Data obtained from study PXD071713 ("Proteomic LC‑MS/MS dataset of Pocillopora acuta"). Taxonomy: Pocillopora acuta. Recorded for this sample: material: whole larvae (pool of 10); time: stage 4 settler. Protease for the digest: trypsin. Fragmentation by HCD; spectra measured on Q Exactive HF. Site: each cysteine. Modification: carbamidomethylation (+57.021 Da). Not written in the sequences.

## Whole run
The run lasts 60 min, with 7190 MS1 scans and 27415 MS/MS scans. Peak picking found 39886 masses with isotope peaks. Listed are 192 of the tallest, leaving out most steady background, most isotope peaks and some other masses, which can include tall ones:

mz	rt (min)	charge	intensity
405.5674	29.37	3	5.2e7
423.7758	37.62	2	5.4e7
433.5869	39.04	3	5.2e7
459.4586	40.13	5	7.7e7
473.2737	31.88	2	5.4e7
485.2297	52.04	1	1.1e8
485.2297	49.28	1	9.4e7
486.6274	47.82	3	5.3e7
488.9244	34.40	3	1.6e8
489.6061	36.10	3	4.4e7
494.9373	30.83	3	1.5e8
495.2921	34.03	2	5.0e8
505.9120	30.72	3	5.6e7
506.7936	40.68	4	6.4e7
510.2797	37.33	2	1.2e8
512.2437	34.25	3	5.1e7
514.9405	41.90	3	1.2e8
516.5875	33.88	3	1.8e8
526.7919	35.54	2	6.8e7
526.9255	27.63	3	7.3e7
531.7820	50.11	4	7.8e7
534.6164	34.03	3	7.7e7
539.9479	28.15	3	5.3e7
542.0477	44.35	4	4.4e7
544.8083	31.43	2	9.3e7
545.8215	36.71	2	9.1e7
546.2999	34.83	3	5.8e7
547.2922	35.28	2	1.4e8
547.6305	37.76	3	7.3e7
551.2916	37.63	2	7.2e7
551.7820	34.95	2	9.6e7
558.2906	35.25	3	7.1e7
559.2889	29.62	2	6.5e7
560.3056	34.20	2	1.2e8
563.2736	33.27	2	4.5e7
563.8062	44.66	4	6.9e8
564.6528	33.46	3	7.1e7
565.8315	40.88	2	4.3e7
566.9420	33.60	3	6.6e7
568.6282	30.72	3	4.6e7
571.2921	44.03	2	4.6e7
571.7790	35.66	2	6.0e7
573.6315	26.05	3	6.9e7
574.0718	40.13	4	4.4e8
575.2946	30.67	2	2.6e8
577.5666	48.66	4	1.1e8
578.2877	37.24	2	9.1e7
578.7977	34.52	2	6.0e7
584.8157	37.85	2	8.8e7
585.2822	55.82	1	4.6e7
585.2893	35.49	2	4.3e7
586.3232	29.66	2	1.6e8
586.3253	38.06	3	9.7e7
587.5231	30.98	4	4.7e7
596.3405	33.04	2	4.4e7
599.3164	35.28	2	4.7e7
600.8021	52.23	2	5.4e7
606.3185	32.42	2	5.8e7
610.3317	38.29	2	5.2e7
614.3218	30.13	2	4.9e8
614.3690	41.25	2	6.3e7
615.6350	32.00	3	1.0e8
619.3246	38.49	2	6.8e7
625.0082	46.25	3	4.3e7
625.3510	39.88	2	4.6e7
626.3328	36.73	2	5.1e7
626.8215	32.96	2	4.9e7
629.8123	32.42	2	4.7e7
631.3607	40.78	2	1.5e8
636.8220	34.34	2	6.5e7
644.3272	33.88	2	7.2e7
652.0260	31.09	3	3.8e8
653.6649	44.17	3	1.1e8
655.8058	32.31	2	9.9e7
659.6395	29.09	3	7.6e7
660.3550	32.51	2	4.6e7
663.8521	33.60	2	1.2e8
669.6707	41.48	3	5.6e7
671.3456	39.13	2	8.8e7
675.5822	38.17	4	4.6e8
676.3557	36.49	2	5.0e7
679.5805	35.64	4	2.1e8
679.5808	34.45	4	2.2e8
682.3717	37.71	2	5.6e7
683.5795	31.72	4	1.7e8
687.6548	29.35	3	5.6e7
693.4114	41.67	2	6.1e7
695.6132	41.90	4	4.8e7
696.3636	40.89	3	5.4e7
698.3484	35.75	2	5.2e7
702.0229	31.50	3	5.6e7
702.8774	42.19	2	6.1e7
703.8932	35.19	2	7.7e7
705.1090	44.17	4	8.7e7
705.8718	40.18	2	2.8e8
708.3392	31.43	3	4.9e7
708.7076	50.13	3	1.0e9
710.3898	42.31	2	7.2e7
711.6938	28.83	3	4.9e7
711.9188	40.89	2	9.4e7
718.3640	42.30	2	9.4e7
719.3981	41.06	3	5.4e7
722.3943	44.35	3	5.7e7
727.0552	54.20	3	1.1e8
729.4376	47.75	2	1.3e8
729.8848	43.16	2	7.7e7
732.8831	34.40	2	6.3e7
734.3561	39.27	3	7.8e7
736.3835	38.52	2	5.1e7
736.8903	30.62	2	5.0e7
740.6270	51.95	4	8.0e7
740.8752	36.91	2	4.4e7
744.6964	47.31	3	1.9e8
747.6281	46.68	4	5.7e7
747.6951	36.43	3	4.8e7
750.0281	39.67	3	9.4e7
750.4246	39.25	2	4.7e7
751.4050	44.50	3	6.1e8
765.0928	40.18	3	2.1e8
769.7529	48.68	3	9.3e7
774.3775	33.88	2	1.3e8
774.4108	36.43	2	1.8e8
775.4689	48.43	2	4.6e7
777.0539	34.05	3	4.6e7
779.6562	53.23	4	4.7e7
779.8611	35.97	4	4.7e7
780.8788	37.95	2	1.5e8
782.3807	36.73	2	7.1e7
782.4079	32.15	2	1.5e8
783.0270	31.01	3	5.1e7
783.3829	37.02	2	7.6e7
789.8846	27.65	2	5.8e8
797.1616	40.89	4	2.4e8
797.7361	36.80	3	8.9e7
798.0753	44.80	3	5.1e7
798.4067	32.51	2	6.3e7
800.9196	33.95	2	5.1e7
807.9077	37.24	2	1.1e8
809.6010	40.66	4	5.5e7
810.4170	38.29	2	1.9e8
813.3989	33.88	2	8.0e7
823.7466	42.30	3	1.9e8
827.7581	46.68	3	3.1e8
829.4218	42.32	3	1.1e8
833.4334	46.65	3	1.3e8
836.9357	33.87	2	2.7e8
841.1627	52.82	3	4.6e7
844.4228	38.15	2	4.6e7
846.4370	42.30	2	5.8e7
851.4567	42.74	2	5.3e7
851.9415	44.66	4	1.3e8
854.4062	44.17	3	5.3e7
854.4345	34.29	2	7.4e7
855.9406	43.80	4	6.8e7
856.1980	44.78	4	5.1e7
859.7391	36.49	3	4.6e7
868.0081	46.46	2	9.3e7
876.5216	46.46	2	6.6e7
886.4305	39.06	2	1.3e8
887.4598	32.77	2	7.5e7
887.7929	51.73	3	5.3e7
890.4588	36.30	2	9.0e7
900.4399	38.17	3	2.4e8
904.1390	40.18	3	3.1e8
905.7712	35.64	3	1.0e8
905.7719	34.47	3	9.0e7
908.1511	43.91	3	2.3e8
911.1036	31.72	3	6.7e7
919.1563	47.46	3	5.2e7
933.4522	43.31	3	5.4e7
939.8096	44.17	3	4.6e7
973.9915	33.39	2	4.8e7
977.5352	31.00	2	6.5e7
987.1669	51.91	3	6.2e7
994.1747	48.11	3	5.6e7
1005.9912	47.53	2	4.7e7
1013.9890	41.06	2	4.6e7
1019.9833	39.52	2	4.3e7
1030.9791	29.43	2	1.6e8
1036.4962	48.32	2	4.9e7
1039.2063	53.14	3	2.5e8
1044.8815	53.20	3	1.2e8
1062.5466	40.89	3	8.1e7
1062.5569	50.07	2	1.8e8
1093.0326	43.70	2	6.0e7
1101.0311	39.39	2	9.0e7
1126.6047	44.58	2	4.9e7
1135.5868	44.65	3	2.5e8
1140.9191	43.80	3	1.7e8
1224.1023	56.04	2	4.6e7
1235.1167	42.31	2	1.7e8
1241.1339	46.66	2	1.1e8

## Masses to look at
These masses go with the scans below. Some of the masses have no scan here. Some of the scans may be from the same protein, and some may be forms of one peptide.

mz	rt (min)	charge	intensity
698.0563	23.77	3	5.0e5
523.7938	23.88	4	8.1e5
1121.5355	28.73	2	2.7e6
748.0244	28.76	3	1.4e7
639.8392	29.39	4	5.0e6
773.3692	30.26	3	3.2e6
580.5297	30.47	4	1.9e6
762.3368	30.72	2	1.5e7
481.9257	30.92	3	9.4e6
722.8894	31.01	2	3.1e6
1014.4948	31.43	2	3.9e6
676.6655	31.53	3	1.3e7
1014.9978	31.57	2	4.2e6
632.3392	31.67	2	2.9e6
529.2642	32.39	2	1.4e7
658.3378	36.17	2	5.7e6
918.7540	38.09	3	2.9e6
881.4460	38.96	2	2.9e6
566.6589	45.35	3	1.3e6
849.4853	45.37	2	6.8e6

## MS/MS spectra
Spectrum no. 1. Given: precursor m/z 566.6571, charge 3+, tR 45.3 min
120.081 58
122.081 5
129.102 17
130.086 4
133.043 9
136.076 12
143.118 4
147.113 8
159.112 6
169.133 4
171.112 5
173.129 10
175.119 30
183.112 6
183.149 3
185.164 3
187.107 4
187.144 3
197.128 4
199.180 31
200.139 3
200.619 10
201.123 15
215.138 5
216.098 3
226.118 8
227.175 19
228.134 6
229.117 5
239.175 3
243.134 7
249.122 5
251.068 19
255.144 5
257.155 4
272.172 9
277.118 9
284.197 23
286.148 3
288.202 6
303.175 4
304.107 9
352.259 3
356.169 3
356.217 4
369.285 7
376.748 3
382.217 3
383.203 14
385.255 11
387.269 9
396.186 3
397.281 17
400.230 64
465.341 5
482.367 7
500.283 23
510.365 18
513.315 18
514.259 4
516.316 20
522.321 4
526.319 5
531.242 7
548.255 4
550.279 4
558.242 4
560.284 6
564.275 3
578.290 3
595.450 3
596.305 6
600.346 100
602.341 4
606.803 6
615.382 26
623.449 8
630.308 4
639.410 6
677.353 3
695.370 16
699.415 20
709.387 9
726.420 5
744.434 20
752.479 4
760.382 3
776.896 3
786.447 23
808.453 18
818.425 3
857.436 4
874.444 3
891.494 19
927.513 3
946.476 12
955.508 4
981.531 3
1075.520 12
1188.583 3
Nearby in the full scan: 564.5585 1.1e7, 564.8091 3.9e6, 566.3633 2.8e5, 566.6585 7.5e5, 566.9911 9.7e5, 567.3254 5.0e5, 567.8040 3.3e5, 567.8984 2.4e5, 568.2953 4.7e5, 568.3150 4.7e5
Best hit: LLGLLLECSVSLPQR (high)
What each peak is: 600.346 y5, 400.230 y3, 199.180 a2, 175.119 y1, 284.197 b3, 786.447 y7, 699.415 y6, 227.175 b2, 513.315 y4, 510.365 b5, 397.281 b4, 201.123 internal SL, 383.203 y3-NH3, 946.476 y8, 1075.520 y9, 173.129 internal SL-CO, 200.619 y3^2+, 133.043 imm. C(cam), 623.449 b6, 226.118 internal PQ, 482.367 a5, 369.285 a4, 243.134 internal LE, 159.112 internal SV-CO, 183.112 internal SL-H2O, 171.112 internal LG, 215.138 internal LE-CO, 303.175 y2, 187.107 internal SV, 143.118 internal LG-CO, 356.217 internal LLE, 595.450 a6, 286.148 y2-NH3, 382.217 y3-H2O

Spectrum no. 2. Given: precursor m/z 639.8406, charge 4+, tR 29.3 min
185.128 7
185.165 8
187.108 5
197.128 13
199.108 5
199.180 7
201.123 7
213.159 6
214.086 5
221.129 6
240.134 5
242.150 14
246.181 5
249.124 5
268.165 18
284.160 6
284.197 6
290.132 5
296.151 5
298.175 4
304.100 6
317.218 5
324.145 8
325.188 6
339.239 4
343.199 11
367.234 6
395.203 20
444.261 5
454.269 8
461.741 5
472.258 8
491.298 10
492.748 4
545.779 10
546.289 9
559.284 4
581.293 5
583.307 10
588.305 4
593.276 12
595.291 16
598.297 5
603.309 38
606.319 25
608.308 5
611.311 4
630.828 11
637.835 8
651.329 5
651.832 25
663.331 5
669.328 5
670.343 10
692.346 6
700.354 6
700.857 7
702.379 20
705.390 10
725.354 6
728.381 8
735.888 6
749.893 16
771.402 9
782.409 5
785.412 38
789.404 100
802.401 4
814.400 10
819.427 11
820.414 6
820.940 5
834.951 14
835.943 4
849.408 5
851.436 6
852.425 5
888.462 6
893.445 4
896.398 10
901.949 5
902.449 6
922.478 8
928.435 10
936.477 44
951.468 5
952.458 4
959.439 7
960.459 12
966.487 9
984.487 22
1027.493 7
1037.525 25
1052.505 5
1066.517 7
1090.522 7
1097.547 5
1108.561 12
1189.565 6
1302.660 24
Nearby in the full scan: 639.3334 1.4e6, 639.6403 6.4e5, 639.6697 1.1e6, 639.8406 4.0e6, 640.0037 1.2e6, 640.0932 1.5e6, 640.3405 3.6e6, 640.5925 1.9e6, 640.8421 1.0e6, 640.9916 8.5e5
Best hit: VSDYVLHHTHIPVAVVPVKEEST (high)
What each peak is: 789.404 y7, 785.412 b14^2+, 651.832 b11^2+, 1302.660 b11, 395.203 y7^2+, 268.165 internal PVA, 749.893 b13^2+, 595.291 b10^2+, 834.951 b15^2+, 593.276 y5, 670.343 internal PVKEES, 583.307 internal PVKEE, 454.269 internal PVKE, 700.857 b12^2+ 13C, 692.346 y6, 1189.565 b10, 367.234 internal PVAV, 888.462 y8, 700.354 b12^2+, 1052.505 b9, 187.108 b2, 951.468 b8

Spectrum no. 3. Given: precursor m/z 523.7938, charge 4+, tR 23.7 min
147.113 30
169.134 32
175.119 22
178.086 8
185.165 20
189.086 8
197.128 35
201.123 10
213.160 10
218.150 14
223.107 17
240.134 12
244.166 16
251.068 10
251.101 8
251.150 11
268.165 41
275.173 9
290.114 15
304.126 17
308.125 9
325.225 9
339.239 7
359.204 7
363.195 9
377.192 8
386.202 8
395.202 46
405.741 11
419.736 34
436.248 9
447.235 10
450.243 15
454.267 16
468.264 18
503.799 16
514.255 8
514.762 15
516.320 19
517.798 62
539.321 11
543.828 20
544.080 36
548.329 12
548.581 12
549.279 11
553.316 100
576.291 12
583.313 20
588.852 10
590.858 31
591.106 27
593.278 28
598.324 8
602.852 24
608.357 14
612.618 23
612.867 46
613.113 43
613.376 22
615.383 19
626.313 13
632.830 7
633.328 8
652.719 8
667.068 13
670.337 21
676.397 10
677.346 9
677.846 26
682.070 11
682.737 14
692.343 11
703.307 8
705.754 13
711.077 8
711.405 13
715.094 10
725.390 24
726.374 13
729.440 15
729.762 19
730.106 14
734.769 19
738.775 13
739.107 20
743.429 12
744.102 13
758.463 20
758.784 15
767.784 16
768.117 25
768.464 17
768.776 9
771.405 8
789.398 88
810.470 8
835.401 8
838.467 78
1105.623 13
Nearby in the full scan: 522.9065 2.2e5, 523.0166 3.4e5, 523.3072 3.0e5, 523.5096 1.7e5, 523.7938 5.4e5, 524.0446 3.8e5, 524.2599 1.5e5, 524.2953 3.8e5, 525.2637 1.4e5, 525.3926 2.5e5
Against scan 2, the neutral mass is about 464.19 Da lighter. The peaks in common include scan 2's y5, y6, y7 and y7^2+. Moved by the same mass, divided by the ion's charge: scan 2's b10 to 725.390 (b6 here), b10^2+ to 363.195 (b6^2+ here), b11 to 838.467 (b7 here), b11^2+ to 419.736 (b7^2+ here), b12^2+ to 468.264 (b8^2+ here).
Best hit: VLHHTHIPVAVVPVKEEST (high)
What each peak is: 553.316 b10^2+, 789.398 y7, 838.467 b7, 517.798 b9^2+, 395.202 y7^2+, 268.165 internal PVA, 419.736 b7^2+, 593.278 y5, 602.852 b11^2+, 725.390 b6, 670.337 internal PVKEES, 185.165 a2, 468.264 b8^2+, 454.267 internal PVKE, 1105.623 b10, 692.343 y6, 213.160 b2, 325.225 internal PVK, 363.195 b6^2+, 810.470 a7, 386.202 y7-H2O^2+, 189.086 y2-H2O

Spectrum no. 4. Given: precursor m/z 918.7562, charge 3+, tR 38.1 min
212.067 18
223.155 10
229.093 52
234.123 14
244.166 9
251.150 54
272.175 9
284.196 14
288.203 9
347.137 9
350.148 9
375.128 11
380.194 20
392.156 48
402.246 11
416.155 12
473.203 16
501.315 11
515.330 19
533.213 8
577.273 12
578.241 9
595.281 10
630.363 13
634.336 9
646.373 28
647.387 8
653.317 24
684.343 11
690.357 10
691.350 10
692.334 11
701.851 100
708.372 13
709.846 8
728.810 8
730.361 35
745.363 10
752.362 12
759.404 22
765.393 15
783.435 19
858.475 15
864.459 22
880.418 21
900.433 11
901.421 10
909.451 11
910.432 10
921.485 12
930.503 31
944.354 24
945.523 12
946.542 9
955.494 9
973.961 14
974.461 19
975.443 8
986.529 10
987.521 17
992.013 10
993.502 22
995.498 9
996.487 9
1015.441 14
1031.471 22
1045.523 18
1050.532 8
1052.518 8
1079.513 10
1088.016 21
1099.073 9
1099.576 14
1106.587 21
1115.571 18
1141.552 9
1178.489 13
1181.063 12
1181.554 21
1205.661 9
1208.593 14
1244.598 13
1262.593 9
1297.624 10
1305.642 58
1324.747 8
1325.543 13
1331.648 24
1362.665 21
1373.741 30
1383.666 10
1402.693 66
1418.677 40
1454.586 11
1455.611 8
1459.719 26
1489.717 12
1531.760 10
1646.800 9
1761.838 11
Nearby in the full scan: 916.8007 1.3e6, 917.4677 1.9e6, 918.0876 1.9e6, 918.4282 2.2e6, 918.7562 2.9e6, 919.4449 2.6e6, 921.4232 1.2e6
Best hit: NNYWLDWNDLSSEEQVEETRPK picked at isotope +2 (high)
What each peak is: 229.093 b2, 392.156 b3, 1418.677 y12, 1331.648 y11, 1031.471 y17^2+, 759.404 y6, 1088.016 y18^2+, 974.461 y16^2+ 13C, 212.067 b2-NH3, 1115.571 y9, 858.475 y7, 973.961 y16^2+, 630.363 y5, 1244.598 y10, 1181.063 y19^2+, 416.155 internal DWN, 375.128 b3-NH3, 501.315 y4, 1079.513 y18-NH3^2+, 986.529 y8, 1531.760 y13, 578.241 b4, 1646.800 y14, 244.166 y2, 1262.593 y20^2+, 709.846 y12^2+

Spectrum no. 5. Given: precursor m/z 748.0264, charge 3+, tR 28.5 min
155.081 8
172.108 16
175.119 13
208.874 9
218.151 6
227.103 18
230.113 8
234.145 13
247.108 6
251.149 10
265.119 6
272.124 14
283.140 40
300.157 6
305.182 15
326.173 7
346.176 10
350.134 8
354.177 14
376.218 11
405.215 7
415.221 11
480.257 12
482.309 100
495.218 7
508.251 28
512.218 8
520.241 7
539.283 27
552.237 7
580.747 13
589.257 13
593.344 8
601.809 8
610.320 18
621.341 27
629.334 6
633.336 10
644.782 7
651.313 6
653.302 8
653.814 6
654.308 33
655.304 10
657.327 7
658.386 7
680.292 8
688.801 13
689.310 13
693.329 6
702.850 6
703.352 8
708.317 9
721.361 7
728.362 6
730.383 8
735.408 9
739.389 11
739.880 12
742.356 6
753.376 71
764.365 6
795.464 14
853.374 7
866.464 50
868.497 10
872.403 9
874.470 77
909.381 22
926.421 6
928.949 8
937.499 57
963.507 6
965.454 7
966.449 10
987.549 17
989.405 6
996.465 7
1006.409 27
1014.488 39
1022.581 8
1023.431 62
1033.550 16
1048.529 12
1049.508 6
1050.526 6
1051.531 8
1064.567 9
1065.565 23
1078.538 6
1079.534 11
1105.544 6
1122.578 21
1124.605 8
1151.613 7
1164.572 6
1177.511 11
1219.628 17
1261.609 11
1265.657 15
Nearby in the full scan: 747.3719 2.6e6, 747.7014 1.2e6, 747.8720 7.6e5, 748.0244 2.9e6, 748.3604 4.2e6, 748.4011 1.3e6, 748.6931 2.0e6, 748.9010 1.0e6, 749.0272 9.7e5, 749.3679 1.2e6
Best hit: KFESESSNNPGQAIVDYAASK (high)
What each peak is: 753.376 y7, 1023.431 b9, 937.499 y9, 866.464 y8, 283.140 internal PGQ, 654.308 y6, 1006.409 b9-NH3, 539.283 y5, 1065.565 y10, 909.381 b8, 1122.578 y11, 610.320 y12^2+, 1219.628 y12, 305.182 y3, 354.177 internal PGQA, 234.145 y2, 580.747 b11-NH3^2+, 589.257 b11^2+, 688.801 b13^2+, 1048.529 y10-NH3, 1177.511 b11, 376.218 y4, 708.317 b6, 601.809 y12-NH3^2+, 230.113 internal AAS, 155.081 internal PG, 680.292 b13-NH3^2+, 512.218 b9^2+, 350.134 internal DYA, 552.237 b10-NH3^2+, 644.782 b12-NH3^2+, 405.215 b3, 996.465 b19-NH3^2+, 1105.544 y11-NH3, 742.356 precursor-NH3^3+

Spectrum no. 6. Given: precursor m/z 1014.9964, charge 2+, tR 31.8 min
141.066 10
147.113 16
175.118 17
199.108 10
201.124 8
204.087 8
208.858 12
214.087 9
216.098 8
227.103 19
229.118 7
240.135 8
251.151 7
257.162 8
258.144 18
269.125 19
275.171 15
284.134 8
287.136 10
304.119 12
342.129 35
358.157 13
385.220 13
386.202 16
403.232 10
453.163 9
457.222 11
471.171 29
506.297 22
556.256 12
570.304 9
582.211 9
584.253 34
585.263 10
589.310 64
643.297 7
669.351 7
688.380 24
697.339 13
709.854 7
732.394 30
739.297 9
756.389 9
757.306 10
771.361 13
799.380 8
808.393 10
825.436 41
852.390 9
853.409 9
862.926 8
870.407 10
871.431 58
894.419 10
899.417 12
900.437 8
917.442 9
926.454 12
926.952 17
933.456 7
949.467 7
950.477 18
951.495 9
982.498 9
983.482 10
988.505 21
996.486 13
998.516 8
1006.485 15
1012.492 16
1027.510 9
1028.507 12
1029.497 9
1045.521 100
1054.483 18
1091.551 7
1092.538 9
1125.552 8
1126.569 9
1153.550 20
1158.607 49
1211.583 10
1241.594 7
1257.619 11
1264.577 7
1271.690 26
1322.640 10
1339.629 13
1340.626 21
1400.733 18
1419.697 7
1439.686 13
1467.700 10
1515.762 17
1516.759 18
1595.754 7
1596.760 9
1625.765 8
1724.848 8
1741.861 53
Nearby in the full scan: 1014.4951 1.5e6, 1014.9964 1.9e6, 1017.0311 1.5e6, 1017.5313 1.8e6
Best hit: ASQPEDELIGYHVWQQK picked at isotope +1 (high)
What each peak is: 1045.521 y8, 589.310 y4, 871.431 y14^2+, 1741.861 y14, 1158.607 y9, 825.436 y6, 342.129 internal PED, 471.171 internal PEDE, 1271.690 y10, 688.380 y5, 988.505 y7, 1340.626 b12, 269.125 b3-H2O, 227.103 internal PE, 258.144 y2-NH3, 1400.733 y11, 1516.759 y12 13C, 1515.762 y12, 926.952 y15-NH3^2+, 386.202 y3-NH3, 147.113 y1, 275.171 y2, 385.220 y3-H2O, 697.339 internal PEDELI, 1439.686 b13, 1028.507 y8-NH3, 926.454 y15-H2O^2+, 457.222 internal GYHV, 403.232 y3, 983.482 b9, 757.306 b7, 287.136 b3, 199.108 internal PE-CO, 141.066 b2-H2O, 739.297 b7-H2O, 216.098 internal SQ, 1625.765 b14, 257.162 y2-H2O, 1724.848 y14-NH3, 862.926 y14-NH3^2+

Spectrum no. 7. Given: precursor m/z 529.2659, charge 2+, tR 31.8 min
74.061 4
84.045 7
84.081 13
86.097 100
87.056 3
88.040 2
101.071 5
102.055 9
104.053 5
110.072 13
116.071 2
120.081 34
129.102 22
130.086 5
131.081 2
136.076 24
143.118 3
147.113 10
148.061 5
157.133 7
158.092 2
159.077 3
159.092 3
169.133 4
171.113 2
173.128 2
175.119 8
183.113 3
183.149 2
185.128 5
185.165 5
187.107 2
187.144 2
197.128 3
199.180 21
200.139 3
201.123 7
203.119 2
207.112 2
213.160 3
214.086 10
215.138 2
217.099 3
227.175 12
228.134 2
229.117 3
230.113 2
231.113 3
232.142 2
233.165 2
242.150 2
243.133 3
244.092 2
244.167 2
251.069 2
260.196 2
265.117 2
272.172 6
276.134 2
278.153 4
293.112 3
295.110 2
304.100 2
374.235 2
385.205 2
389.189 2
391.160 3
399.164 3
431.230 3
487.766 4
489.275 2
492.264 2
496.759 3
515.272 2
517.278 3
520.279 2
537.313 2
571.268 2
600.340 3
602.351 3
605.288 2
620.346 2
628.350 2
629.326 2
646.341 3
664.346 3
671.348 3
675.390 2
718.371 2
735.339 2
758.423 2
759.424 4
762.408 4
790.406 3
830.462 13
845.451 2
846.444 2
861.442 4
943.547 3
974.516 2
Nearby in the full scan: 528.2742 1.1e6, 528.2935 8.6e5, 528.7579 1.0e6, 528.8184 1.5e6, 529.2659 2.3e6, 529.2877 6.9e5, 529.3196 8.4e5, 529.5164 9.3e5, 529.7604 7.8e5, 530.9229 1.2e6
Best hit: FM[Oxidation]ELLEMK picked at isotope +1 (very low)
What each peak is: 86.097 imm. L/I, 120.081 imm. F, 129.102 y1-H2O, 84.081 imm. K-NH3, 147.113 y1, 102.055 imm. E, 84.045 imm. E-H2O, 104.053 imm. M, 130.086 y1-NH3, 278.153 y2, 762.408 y6, 231.113 b2-CH4SO, 496.759 precursor-CH4SO^2+, 295.110 b2, 389.189 y3-H2O, 520.279 y4

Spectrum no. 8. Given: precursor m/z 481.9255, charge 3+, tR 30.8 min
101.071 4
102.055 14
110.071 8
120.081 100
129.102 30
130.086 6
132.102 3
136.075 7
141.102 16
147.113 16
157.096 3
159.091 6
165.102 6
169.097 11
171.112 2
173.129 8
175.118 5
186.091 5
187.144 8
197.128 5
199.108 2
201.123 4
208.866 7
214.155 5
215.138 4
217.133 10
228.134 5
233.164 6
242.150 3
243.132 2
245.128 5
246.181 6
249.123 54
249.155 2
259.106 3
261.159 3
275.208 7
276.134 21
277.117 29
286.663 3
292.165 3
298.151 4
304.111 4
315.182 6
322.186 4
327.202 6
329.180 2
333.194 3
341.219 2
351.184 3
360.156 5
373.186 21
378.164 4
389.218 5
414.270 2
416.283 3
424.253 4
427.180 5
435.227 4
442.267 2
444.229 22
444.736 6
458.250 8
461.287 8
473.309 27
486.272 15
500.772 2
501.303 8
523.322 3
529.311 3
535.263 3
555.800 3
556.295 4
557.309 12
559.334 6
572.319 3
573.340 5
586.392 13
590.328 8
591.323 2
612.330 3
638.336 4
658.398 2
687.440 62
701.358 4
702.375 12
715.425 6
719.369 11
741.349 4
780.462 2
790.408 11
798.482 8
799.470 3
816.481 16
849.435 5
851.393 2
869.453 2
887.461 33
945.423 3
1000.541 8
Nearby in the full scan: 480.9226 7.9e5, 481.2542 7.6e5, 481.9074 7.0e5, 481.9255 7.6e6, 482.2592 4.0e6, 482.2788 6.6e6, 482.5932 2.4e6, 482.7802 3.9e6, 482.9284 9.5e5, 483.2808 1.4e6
Best hit: APFQLPAEEWKK (high)
What each peak is: 120.081 imm. F, 887.461 y7, 129.102 y1-H2O, 444.229 b4, 373.186 internal PFQ, 141.102 a2, 147.113 y1, 486.272 internal PFQL, 102.055 imm. E, 557.309 b5, 169.097 b2, 719.369 y5, 790.408 y6, 590.328 y4, 461.287 y3, 1000.541 y8, 275.208 y2, 130.086 y1-NH3, 159.091 imm. W, 427.180 internal PAEE, 389.218 internal FQL, 556.295 y9-NH3^2+, 701.358 y5-H2O, 298.151 b3-H2O, 101.071 imm. Q, 435.227 y7-H2O^2+, 638.336 y10^2+, 529.311 a5, 572.319 y4-H2O, 351.184 y5-H2O^2+, 286.663 y4-H2O^2+, 555.800 y9-H2O^2+, 500.772 y8^2+, 869.453 y7-H2O
Likely also present: FETIGGLVK [z=2] - 246.181 y2, 277.117 b2, 378.164 b3, 416.283 y4, 473.309 y5, 586.392 y6, 687.440 y7, 816.481 y8

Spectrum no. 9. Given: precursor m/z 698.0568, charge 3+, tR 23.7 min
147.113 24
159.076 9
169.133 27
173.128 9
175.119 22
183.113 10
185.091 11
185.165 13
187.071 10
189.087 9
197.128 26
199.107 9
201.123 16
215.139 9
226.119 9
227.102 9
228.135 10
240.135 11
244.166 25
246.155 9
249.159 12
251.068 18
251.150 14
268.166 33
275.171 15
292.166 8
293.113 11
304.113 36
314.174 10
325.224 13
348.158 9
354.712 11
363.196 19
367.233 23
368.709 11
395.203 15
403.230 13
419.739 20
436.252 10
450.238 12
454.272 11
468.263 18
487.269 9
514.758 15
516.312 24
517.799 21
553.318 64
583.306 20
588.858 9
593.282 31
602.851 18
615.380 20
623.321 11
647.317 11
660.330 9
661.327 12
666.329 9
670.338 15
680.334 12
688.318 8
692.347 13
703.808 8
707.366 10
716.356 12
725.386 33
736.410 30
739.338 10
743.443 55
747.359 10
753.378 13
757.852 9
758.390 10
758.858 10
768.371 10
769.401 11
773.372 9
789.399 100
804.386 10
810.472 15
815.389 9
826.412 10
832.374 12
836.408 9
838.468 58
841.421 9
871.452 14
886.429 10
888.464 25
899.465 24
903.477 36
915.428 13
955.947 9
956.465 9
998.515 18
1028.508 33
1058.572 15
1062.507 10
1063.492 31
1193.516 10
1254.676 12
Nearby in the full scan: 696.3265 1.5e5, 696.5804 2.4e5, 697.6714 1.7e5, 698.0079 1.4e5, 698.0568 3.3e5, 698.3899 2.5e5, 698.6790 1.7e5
The same neutral mass as scan 3, at another charge and at about the same time. Recurring here: scan 3's b8^2+, b9^2+, b10^2+, b11^2+, y5, y6, y7 and y7^2+.
Best hit: VLHHTHIPVAVVPVKEEST (high)
What each peak is: 789.399 y7, 553.318 b10^2+, 838.468 b7, 268.166 internal PVA, 725.386 b6, 593.282 y5, 888.464 y8, 367.233 internal PVAV, 517.799 b9^2+, 419.739 b7^2+, 583.306 internal PVKEE, 363.196 b6^2+, 602.851 b11^2+, 468.263 b8^2+, 395.203 y7^2+, 1058.572 y10, 670.338 internal PVKEES, 810.472 a7, 692.347 y6, 325.224 internal PVK, 185.165 a2, 189.087 y2-H2O

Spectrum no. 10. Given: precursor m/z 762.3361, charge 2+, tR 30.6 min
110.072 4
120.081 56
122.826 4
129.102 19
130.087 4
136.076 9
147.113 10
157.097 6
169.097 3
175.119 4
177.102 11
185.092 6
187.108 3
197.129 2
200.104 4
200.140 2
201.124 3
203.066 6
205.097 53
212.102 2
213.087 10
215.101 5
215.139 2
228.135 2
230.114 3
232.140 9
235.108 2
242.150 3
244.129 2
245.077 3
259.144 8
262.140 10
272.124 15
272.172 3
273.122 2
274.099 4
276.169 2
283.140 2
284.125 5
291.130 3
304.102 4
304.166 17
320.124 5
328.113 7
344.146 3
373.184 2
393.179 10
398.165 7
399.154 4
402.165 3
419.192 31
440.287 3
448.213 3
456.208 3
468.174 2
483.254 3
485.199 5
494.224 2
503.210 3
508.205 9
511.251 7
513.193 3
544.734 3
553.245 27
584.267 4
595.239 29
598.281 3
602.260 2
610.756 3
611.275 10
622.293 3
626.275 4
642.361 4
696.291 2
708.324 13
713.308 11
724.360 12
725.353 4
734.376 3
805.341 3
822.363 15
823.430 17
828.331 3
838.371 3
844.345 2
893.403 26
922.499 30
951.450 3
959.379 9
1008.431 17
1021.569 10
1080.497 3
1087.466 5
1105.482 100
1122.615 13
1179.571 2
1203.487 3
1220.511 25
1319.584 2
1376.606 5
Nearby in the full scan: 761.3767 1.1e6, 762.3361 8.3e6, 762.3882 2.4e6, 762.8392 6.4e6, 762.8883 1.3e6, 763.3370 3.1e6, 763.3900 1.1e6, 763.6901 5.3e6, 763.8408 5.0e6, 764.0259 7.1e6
Best hit: FGVDPDANLSDMDK (high)
What each peak is: 1105.482 y10, 120.081 imm. F, 205.097 b2, 419.192 b4, 595.239 y5, 553.245 y10^2+, 893.403 y8, 1220.511 y11, 129.102 y1-H2O, 1008.431 y9, 304.166 b3, 822.363 y7, 272.124 internal GVD, 708.324 y6, 177.102 a2, 262.140 y2, 393.179 y3, 147.113 y1, 213.087 internal DP, 508.205 y4, 328.113 internal DPD, 511.251 internal PDANL, 398.165 internal PDAN, 157.097 internal GV, 185.092 internal DP-CO, 203.066 internal SD, 215.101 internal VD, 284.125 internal PDA, 1087.466 y10-H2O, 1376.606 y13, 130.087 y1-NH3, 399.154 internal DPDA, 598.281 internal PDANLS, 187.108 internal VD-CO, 1203.487 y11-NH3, 544.734 y10-NH3^2+, 201.124 internal LS, 610.756 y11^2+, 805.341 y7-NH3, 1319.584 y12, 228.135 internal NL, 244.129 y2-H2O, 200.140 internal NL-CO, 276.169 a3

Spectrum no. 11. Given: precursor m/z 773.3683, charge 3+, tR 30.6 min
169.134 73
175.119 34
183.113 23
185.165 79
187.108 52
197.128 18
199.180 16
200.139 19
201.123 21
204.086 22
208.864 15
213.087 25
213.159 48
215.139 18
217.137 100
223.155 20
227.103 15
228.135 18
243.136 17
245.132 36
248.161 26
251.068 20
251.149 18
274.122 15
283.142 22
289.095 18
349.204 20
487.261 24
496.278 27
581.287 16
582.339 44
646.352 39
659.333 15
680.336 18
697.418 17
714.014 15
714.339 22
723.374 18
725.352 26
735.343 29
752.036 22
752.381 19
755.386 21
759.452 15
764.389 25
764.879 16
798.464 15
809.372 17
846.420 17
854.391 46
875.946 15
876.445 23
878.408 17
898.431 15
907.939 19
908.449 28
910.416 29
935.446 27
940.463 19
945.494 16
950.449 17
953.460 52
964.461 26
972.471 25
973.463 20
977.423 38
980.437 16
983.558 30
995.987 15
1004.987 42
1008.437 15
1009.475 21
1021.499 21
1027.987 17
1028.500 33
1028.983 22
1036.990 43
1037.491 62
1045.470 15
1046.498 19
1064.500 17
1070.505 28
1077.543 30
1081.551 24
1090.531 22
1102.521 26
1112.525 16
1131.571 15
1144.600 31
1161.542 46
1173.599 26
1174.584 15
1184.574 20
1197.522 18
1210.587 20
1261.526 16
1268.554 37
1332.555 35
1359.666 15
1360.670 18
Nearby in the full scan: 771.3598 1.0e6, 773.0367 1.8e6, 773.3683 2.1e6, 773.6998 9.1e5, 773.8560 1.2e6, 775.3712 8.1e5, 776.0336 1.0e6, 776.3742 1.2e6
Best hit: IMEETM[Oxidation]KEVEKVENDFTTK picked at isotope +1 (high)
What each peak is: 217.137 a2, 1037.491 y17^2+ 13C, 953.460 y8, 854.391 y7, 1036.990 y17^2+, 1004.987 y17-CH4SO^2+, 245.132 b2, 735.343 y18^3+, 908.449 y15^2+ 13C, 1070.505 y18-CH4SO^2+, 496.278 y4, 935.446 y8-H2O, 1102.521 y18^2+, 248.161 y2, 725.352 y6, 972.471 y16^2+, 1081.551 y9, 876.445 y15-CH4SO^2+ 13C, 349.204 y3, 1210.587 y10, 940.463 y16-CH4SO^2+, 907.939 y15^2+, 1027.987 y17-H2O^2+, 875.946 y15-CH4SO^2+, 1008.437 b8

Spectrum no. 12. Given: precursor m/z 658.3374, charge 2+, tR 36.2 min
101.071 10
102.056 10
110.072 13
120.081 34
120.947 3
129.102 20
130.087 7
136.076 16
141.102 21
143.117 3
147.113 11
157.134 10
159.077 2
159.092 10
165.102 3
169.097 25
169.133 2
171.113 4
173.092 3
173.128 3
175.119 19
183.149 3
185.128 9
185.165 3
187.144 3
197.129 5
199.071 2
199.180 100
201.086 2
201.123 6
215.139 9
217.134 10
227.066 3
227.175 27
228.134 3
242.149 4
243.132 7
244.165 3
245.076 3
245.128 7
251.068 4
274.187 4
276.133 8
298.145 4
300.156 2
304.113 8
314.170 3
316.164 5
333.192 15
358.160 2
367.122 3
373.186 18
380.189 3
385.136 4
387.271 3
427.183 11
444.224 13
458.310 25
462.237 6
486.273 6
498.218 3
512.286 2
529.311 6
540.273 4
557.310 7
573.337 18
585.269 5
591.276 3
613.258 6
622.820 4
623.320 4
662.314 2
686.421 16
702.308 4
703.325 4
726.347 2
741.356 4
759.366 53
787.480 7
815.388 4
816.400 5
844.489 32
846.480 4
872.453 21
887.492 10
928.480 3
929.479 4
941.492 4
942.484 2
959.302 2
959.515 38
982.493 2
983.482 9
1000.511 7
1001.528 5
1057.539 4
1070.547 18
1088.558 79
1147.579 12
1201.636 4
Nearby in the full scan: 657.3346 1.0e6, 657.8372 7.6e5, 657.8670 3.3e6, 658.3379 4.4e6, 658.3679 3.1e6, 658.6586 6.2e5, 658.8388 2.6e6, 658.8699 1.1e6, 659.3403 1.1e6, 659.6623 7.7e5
Compared with scan 8, this peptide measures about 128.09 Da lighter. Shared peaks include scan 8's b2, b4, b5 and y1. Shifted by that mass: scan 8's y3 to 333.192 (y2 here), y4 to 462.237 (y3 here), y5 to 591.276 (y4 here), y6 to 662.314 (y5 here), y7 to 759.366 (y6 here).
Best hit: APFQLPAEEWK (high)
What each peak is: 759.366 y6, 120.081 imm. F, 169.097 b2, 141.102 a2, 872.453 y7, 129.102 y1-H2O, 373.186 internal PFQ, 333.192 y2, 444.224 b4, 1147.579 y9, 147.113 y1, 427.183 internal PAEE, 101.071 imm. Q, 159.092 imm. W, 102.056 imm. E, 983.482 b9, 1000.511 y8, 130.087 y1-NH3, 557.310 b5, 486.273 internal PFQL, 529.311 a5, 462.237 y3, 613.258 internal PAEEW, 316.164 b3, 741.356 y6-H2O, 623.320 y10^2+ 13C, 622.820 y10^2+, 380.189 y6^2+, 591.276 y4, 982.493 y8-H2O, 662.314 y5
Likely also present: LIEDGTLDALVR [z=2] - 175.119 y1, 227.175 b2, 274.187 y2, 387.271 y3, 458.310 y4, 573.337 y5, 686.421 y6, 844.489 y8, 959.515 y9, 1088.558 y10, 1201.636 y11

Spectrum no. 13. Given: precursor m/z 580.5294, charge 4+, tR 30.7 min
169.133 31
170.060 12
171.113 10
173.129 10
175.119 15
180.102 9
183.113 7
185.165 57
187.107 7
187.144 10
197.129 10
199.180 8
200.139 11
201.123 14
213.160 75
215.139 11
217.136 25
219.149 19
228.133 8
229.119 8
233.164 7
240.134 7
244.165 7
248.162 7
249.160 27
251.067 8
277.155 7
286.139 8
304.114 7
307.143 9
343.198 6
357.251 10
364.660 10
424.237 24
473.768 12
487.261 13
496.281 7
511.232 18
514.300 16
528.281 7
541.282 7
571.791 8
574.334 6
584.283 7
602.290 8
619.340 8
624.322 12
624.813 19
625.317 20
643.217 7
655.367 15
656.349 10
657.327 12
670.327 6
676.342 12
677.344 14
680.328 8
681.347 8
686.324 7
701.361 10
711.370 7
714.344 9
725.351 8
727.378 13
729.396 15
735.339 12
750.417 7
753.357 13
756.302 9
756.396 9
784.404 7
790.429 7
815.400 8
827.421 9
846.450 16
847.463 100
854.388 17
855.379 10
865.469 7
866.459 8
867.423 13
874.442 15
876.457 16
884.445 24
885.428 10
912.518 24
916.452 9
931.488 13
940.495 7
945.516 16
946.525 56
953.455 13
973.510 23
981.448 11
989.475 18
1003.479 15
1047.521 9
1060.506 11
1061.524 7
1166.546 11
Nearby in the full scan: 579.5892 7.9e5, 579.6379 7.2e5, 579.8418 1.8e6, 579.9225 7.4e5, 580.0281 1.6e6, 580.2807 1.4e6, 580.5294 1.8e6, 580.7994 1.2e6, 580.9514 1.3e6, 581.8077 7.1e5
Best hit: IMEETM[Oxidation]KEVEKVENDFTTK picked at isotope +2 (low); IM[Oxidation]EETMKEVEKVENDFTTK picked at isotope +2 (very low)
The doubt is over which residue is modified.
What each peak is (best match): 217.136 a2, 854.388 y7, 953.455 y8, 735.339 y18^3+, 725.351 y6, 815.400 b7-CH4SO, 248.162 y2, 496.281 y4, 541.282 y9^2+

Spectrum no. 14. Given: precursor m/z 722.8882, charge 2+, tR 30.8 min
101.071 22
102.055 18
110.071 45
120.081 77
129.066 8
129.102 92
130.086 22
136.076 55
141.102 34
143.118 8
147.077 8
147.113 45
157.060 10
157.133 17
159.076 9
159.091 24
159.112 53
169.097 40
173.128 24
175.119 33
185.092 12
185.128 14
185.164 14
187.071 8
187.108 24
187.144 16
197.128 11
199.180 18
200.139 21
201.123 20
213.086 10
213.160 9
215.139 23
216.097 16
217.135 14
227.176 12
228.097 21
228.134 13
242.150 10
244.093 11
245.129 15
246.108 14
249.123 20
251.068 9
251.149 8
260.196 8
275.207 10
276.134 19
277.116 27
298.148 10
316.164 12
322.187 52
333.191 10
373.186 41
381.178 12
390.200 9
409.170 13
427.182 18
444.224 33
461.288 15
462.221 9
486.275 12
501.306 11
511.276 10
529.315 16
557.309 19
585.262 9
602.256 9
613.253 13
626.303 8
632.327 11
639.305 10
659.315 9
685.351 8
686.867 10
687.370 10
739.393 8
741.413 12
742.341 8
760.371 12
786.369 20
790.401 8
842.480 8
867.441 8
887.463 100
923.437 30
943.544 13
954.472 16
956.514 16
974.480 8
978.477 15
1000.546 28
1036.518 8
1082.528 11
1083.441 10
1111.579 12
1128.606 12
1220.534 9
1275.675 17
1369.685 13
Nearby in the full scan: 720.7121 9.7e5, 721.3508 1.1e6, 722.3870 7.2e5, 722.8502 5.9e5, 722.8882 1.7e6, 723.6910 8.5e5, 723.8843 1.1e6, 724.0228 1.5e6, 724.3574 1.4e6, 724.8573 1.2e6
Best hit: APFQLPAEEWKK picked at isotope +1 (high)
What each peak is: 887.463 y7, 129.102 y1-H2O, 120.081 imm. F, 147.113 y1, 373.186 internal PFQ, 169.097 b2, 141.102 a2, 444.224 b4, 1000.546 y8, 159.091 imm. W, 130.086 y1-NH3, 101.071 imm. Q, 557.309 b5, 427.182 internal PAEE, 102.055 imm. E, 1275.675 y10, 529.315 a5, 461.288 y3, 316.164 b3, 1128.606 y9, 1111.579 y9-NH3, 687.370 y11^2+ 13C, 686.867 y11^2+, 275.207 y2

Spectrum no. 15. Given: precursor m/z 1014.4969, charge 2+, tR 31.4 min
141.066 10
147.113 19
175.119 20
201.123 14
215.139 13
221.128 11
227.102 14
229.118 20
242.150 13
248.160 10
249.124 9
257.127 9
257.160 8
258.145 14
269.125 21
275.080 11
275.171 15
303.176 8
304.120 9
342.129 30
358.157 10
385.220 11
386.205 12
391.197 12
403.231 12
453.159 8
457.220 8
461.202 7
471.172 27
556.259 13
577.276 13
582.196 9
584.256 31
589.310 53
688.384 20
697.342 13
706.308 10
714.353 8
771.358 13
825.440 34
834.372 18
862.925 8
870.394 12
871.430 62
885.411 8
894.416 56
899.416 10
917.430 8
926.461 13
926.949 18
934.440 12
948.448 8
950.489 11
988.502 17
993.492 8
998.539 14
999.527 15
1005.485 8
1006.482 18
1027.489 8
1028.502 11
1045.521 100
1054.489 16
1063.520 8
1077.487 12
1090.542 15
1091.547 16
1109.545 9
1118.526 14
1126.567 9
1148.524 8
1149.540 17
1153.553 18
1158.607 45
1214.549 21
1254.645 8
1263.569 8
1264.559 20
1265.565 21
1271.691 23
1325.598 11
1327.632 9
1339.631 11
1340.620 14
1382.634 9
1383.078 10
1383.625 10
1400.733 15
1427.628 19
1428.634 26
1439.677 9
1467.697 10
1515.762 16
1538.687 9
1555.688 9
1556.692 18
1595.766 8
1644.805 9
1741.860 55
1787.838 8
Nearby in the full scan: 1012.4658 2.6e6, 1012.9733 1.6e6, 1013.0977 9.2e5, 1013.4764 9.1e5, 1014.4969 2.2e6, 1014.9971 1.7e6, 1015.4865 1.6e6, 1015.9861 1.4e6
Best hit: ASQPEDELIGYHVWQQK (high)
What each peak is: 1045.521 y8, 871.430 y14^2+, 1741.860 y14, 589.310 y4, 1158.607 y9, 825.440 y6, 584.256 internal PEDEL, 342.129 internal PED, 471.172 internal PEDE, 1271.691 y10, 269.125 b3-H2O, 688.384 y5, 147.113 y1, 926.949 y15-NH3^2+, 988.502 y7, 1515.762 y12, 1400.733 y11, 275.171 y2, 1340.620 b12, 258.145 y2-NH3, 227.102 internal PE, 697.342 internal PEDELI, 926.461 y15-H2O^2+, 403.231 y3, 386.205 y3-NH3, 870.394 b8, 1028.502 y8-NH3, 385.220 y3-H2O, 141.066 b2-H2O, 1439.677 b13, 1644.805 y13, 257.127 internal QQ, 1005.485 precursor-H2O^2+, 257.160 y2-H2O, 862.925 y14-NH3^2+, 457.220 internal GYHV
Likely also present: EIPSEFLHEDDQCVAIK [z=2] - 556.259 b5, 948.448 y8, 1077.487 y9, 1214.549 y10, 1327.632 y11, 1787.838 y15

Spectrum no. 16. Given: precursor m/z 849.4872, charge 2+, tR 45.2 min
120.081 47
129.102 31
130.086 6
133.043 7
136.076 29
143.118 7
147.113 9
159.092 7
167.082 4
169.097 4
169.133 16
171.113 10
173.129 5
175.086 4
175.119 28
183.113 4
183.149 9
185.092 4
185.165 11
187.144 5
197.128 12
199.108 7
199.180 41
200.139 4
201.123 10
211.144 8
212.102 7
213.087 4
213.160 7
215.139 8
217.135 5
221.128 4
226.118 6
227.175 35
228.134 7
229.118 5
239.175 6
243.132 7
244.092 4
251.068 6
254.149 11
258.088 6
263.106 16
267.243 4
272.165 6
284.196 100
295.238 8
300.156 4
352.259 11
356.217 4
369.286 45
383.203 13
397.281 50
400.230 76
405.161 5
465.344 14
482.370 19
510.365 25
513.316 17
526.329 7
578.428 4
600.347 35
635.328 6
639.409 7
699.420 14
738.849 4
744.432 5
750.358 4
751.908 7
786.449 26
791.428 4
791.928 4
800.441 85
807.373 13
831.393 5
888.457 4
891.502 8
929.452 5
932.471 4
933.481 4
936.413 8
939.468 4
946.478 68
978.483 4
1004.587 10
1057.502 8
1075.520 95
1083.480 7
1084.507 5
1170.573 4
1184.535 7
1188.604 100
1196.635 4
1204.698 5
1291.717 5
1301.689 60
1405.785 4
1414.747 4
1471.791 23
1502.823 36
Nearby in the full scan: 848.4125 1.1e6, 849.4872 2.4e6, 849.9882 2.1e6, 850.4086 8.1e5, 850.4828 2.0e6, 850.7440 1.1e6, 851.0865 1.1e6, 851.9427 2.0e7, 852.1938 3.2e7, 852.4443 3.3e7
The same neutral mass as scan 1, in a different charge state and at about the same time. Recurring here: scan 1's y1, y3, y4, y5, y6, y7, y8 and y9.
Best hit: LLGLLLECSVSLPQR (high)
What each peak is: 1188.604 y10, 284.196 b3, 1075.520 y9, 400.230 y3, 946.478 y8, 1301.689 y11, 397.281 b4, 369.286 a4, 199.180 a2, 600.347 y5, 227.175 b2, 175.119 y1, 786.449 y7, 510.365 b5, 1471.791 y13, 482.370 a5, 513.316 y4, 699.420 y6, 383.203 y3-NH3, 171.113 internal LG, 201.123 internal SL, 183.149 internal LP-CO, 1057.502 y9-H2O, 211.144 internal LP, 215.139 internal LE-CO, 133.043 imm. C(cam), 243.132 internal LE, 143.118 internal LG-CO, 226.118 internal PQ, 173.129 internal SL-CO, 929.452 y8-NH3, 183.113 internal SL-H2O, 356.217 internal LLE

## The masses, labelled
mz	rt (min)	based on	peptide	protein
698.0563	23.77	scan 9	VLHHTHIPVAVVPVKEEST	UspA domain-containing protein (A0A3M6UP07)
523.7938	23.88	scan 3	VLHHTHIPVAVVPVKEEST	UspA domain-containing protein (A0A3M6UP07)
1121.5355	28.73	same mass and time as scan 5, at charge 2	KFESESSNNPGQAIVDYAASK	UspA domain-containing protein (A0A3M6UP07)
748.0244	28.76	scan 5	KFESESSNNPGQAIVDYAASK	UspA domain-containing protein (A0A3M6UP07)
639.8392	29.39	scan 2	VSDYVLHHTHIPVAVVPVKEEST	UspA domain-containing protein (A0A3M6UP07)
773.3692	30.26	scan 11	IMEETM[Oxidation]KEVEKVENDFTTK picked at isotope +1	UspA domain-containing protein (A0A3M6UP07)
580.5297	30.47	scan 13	IMEETM[Oxidation]KEVEKVENDFTTK picked at isotope +2 (site uncertain)	UspA domain-containing protein (A0A3M6UP07)
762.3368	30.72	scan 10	FGVDPDANLSDMDK	GST C-terminal domain-containing protein (A0A3M6USA9)
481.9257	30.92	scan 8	APFQLPAEEWKK	UspA domain-containing protein (A0A3M6UP07)
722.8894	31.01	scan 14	APFQLPAEEWKK picked at isotope +1	UspA domain-containing protein (A0A3M6UP07)
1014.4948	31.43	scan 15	ASQPEDELIGYHVWQQK	UspA domain-containing protein (A0A3M6UP07)
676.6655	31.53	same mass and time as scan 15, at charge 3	ASQPEDELIGYHVWQQK	UspA domain-containing protein (A0A3M6UP07)
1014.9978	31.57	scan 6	ASQPEDELIGYHVWQQK picked at isotope +1	UspA domain-containing protein (A0A3M6UP07)
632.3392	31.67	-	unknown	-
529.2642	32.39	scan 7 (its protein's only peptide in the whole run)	FM[Oxidation]ELLEMK picked at isotope +1 (only a guess)	Uncharacterized protein (A0A3M6UA13), if the peptide is right (rests on one peptide)
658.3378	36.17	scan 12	APFQLPAEEWK	UspA domain-containing protein (A0A3M6UP07)
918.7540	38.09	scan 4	NNYWLDWNDLSSEEQVEETRPK picked at isotope +2	GST C-terminal domain-containing protein (A0A3M6USA9)
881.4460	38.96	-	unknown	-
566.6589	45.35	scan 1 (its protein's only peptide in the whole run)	LLGLLLECSVSLPQR	Uncharacterized protein (A0A3M6UA13) (rests on one peptide)
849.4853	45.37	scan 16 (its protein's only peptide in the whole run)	LLGLLLECSVSLPQR	Uncharacterized protein (A0A3M6UA13) (rests on one peptide)

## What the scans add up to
- Scans 2, 3, 5, 6, 8, 9, 11, 12, 13, 14 and 15: 7 peptides of UspA domain-containing protein (pdam_00022200, A0A3M6UP07, Pocillopora damicornis). These scans cover residues 28-44, 53-83, 91-111 and 134-156 of its 156 residues.
- Scans 4 and 10: 2 peptides of GST C-terminal domain-containing protein (pdam_00007188, A0A3M6USA9, Pocillopora damicornis). These scans cover residues 134-147 and 286-307 of its 411 residues.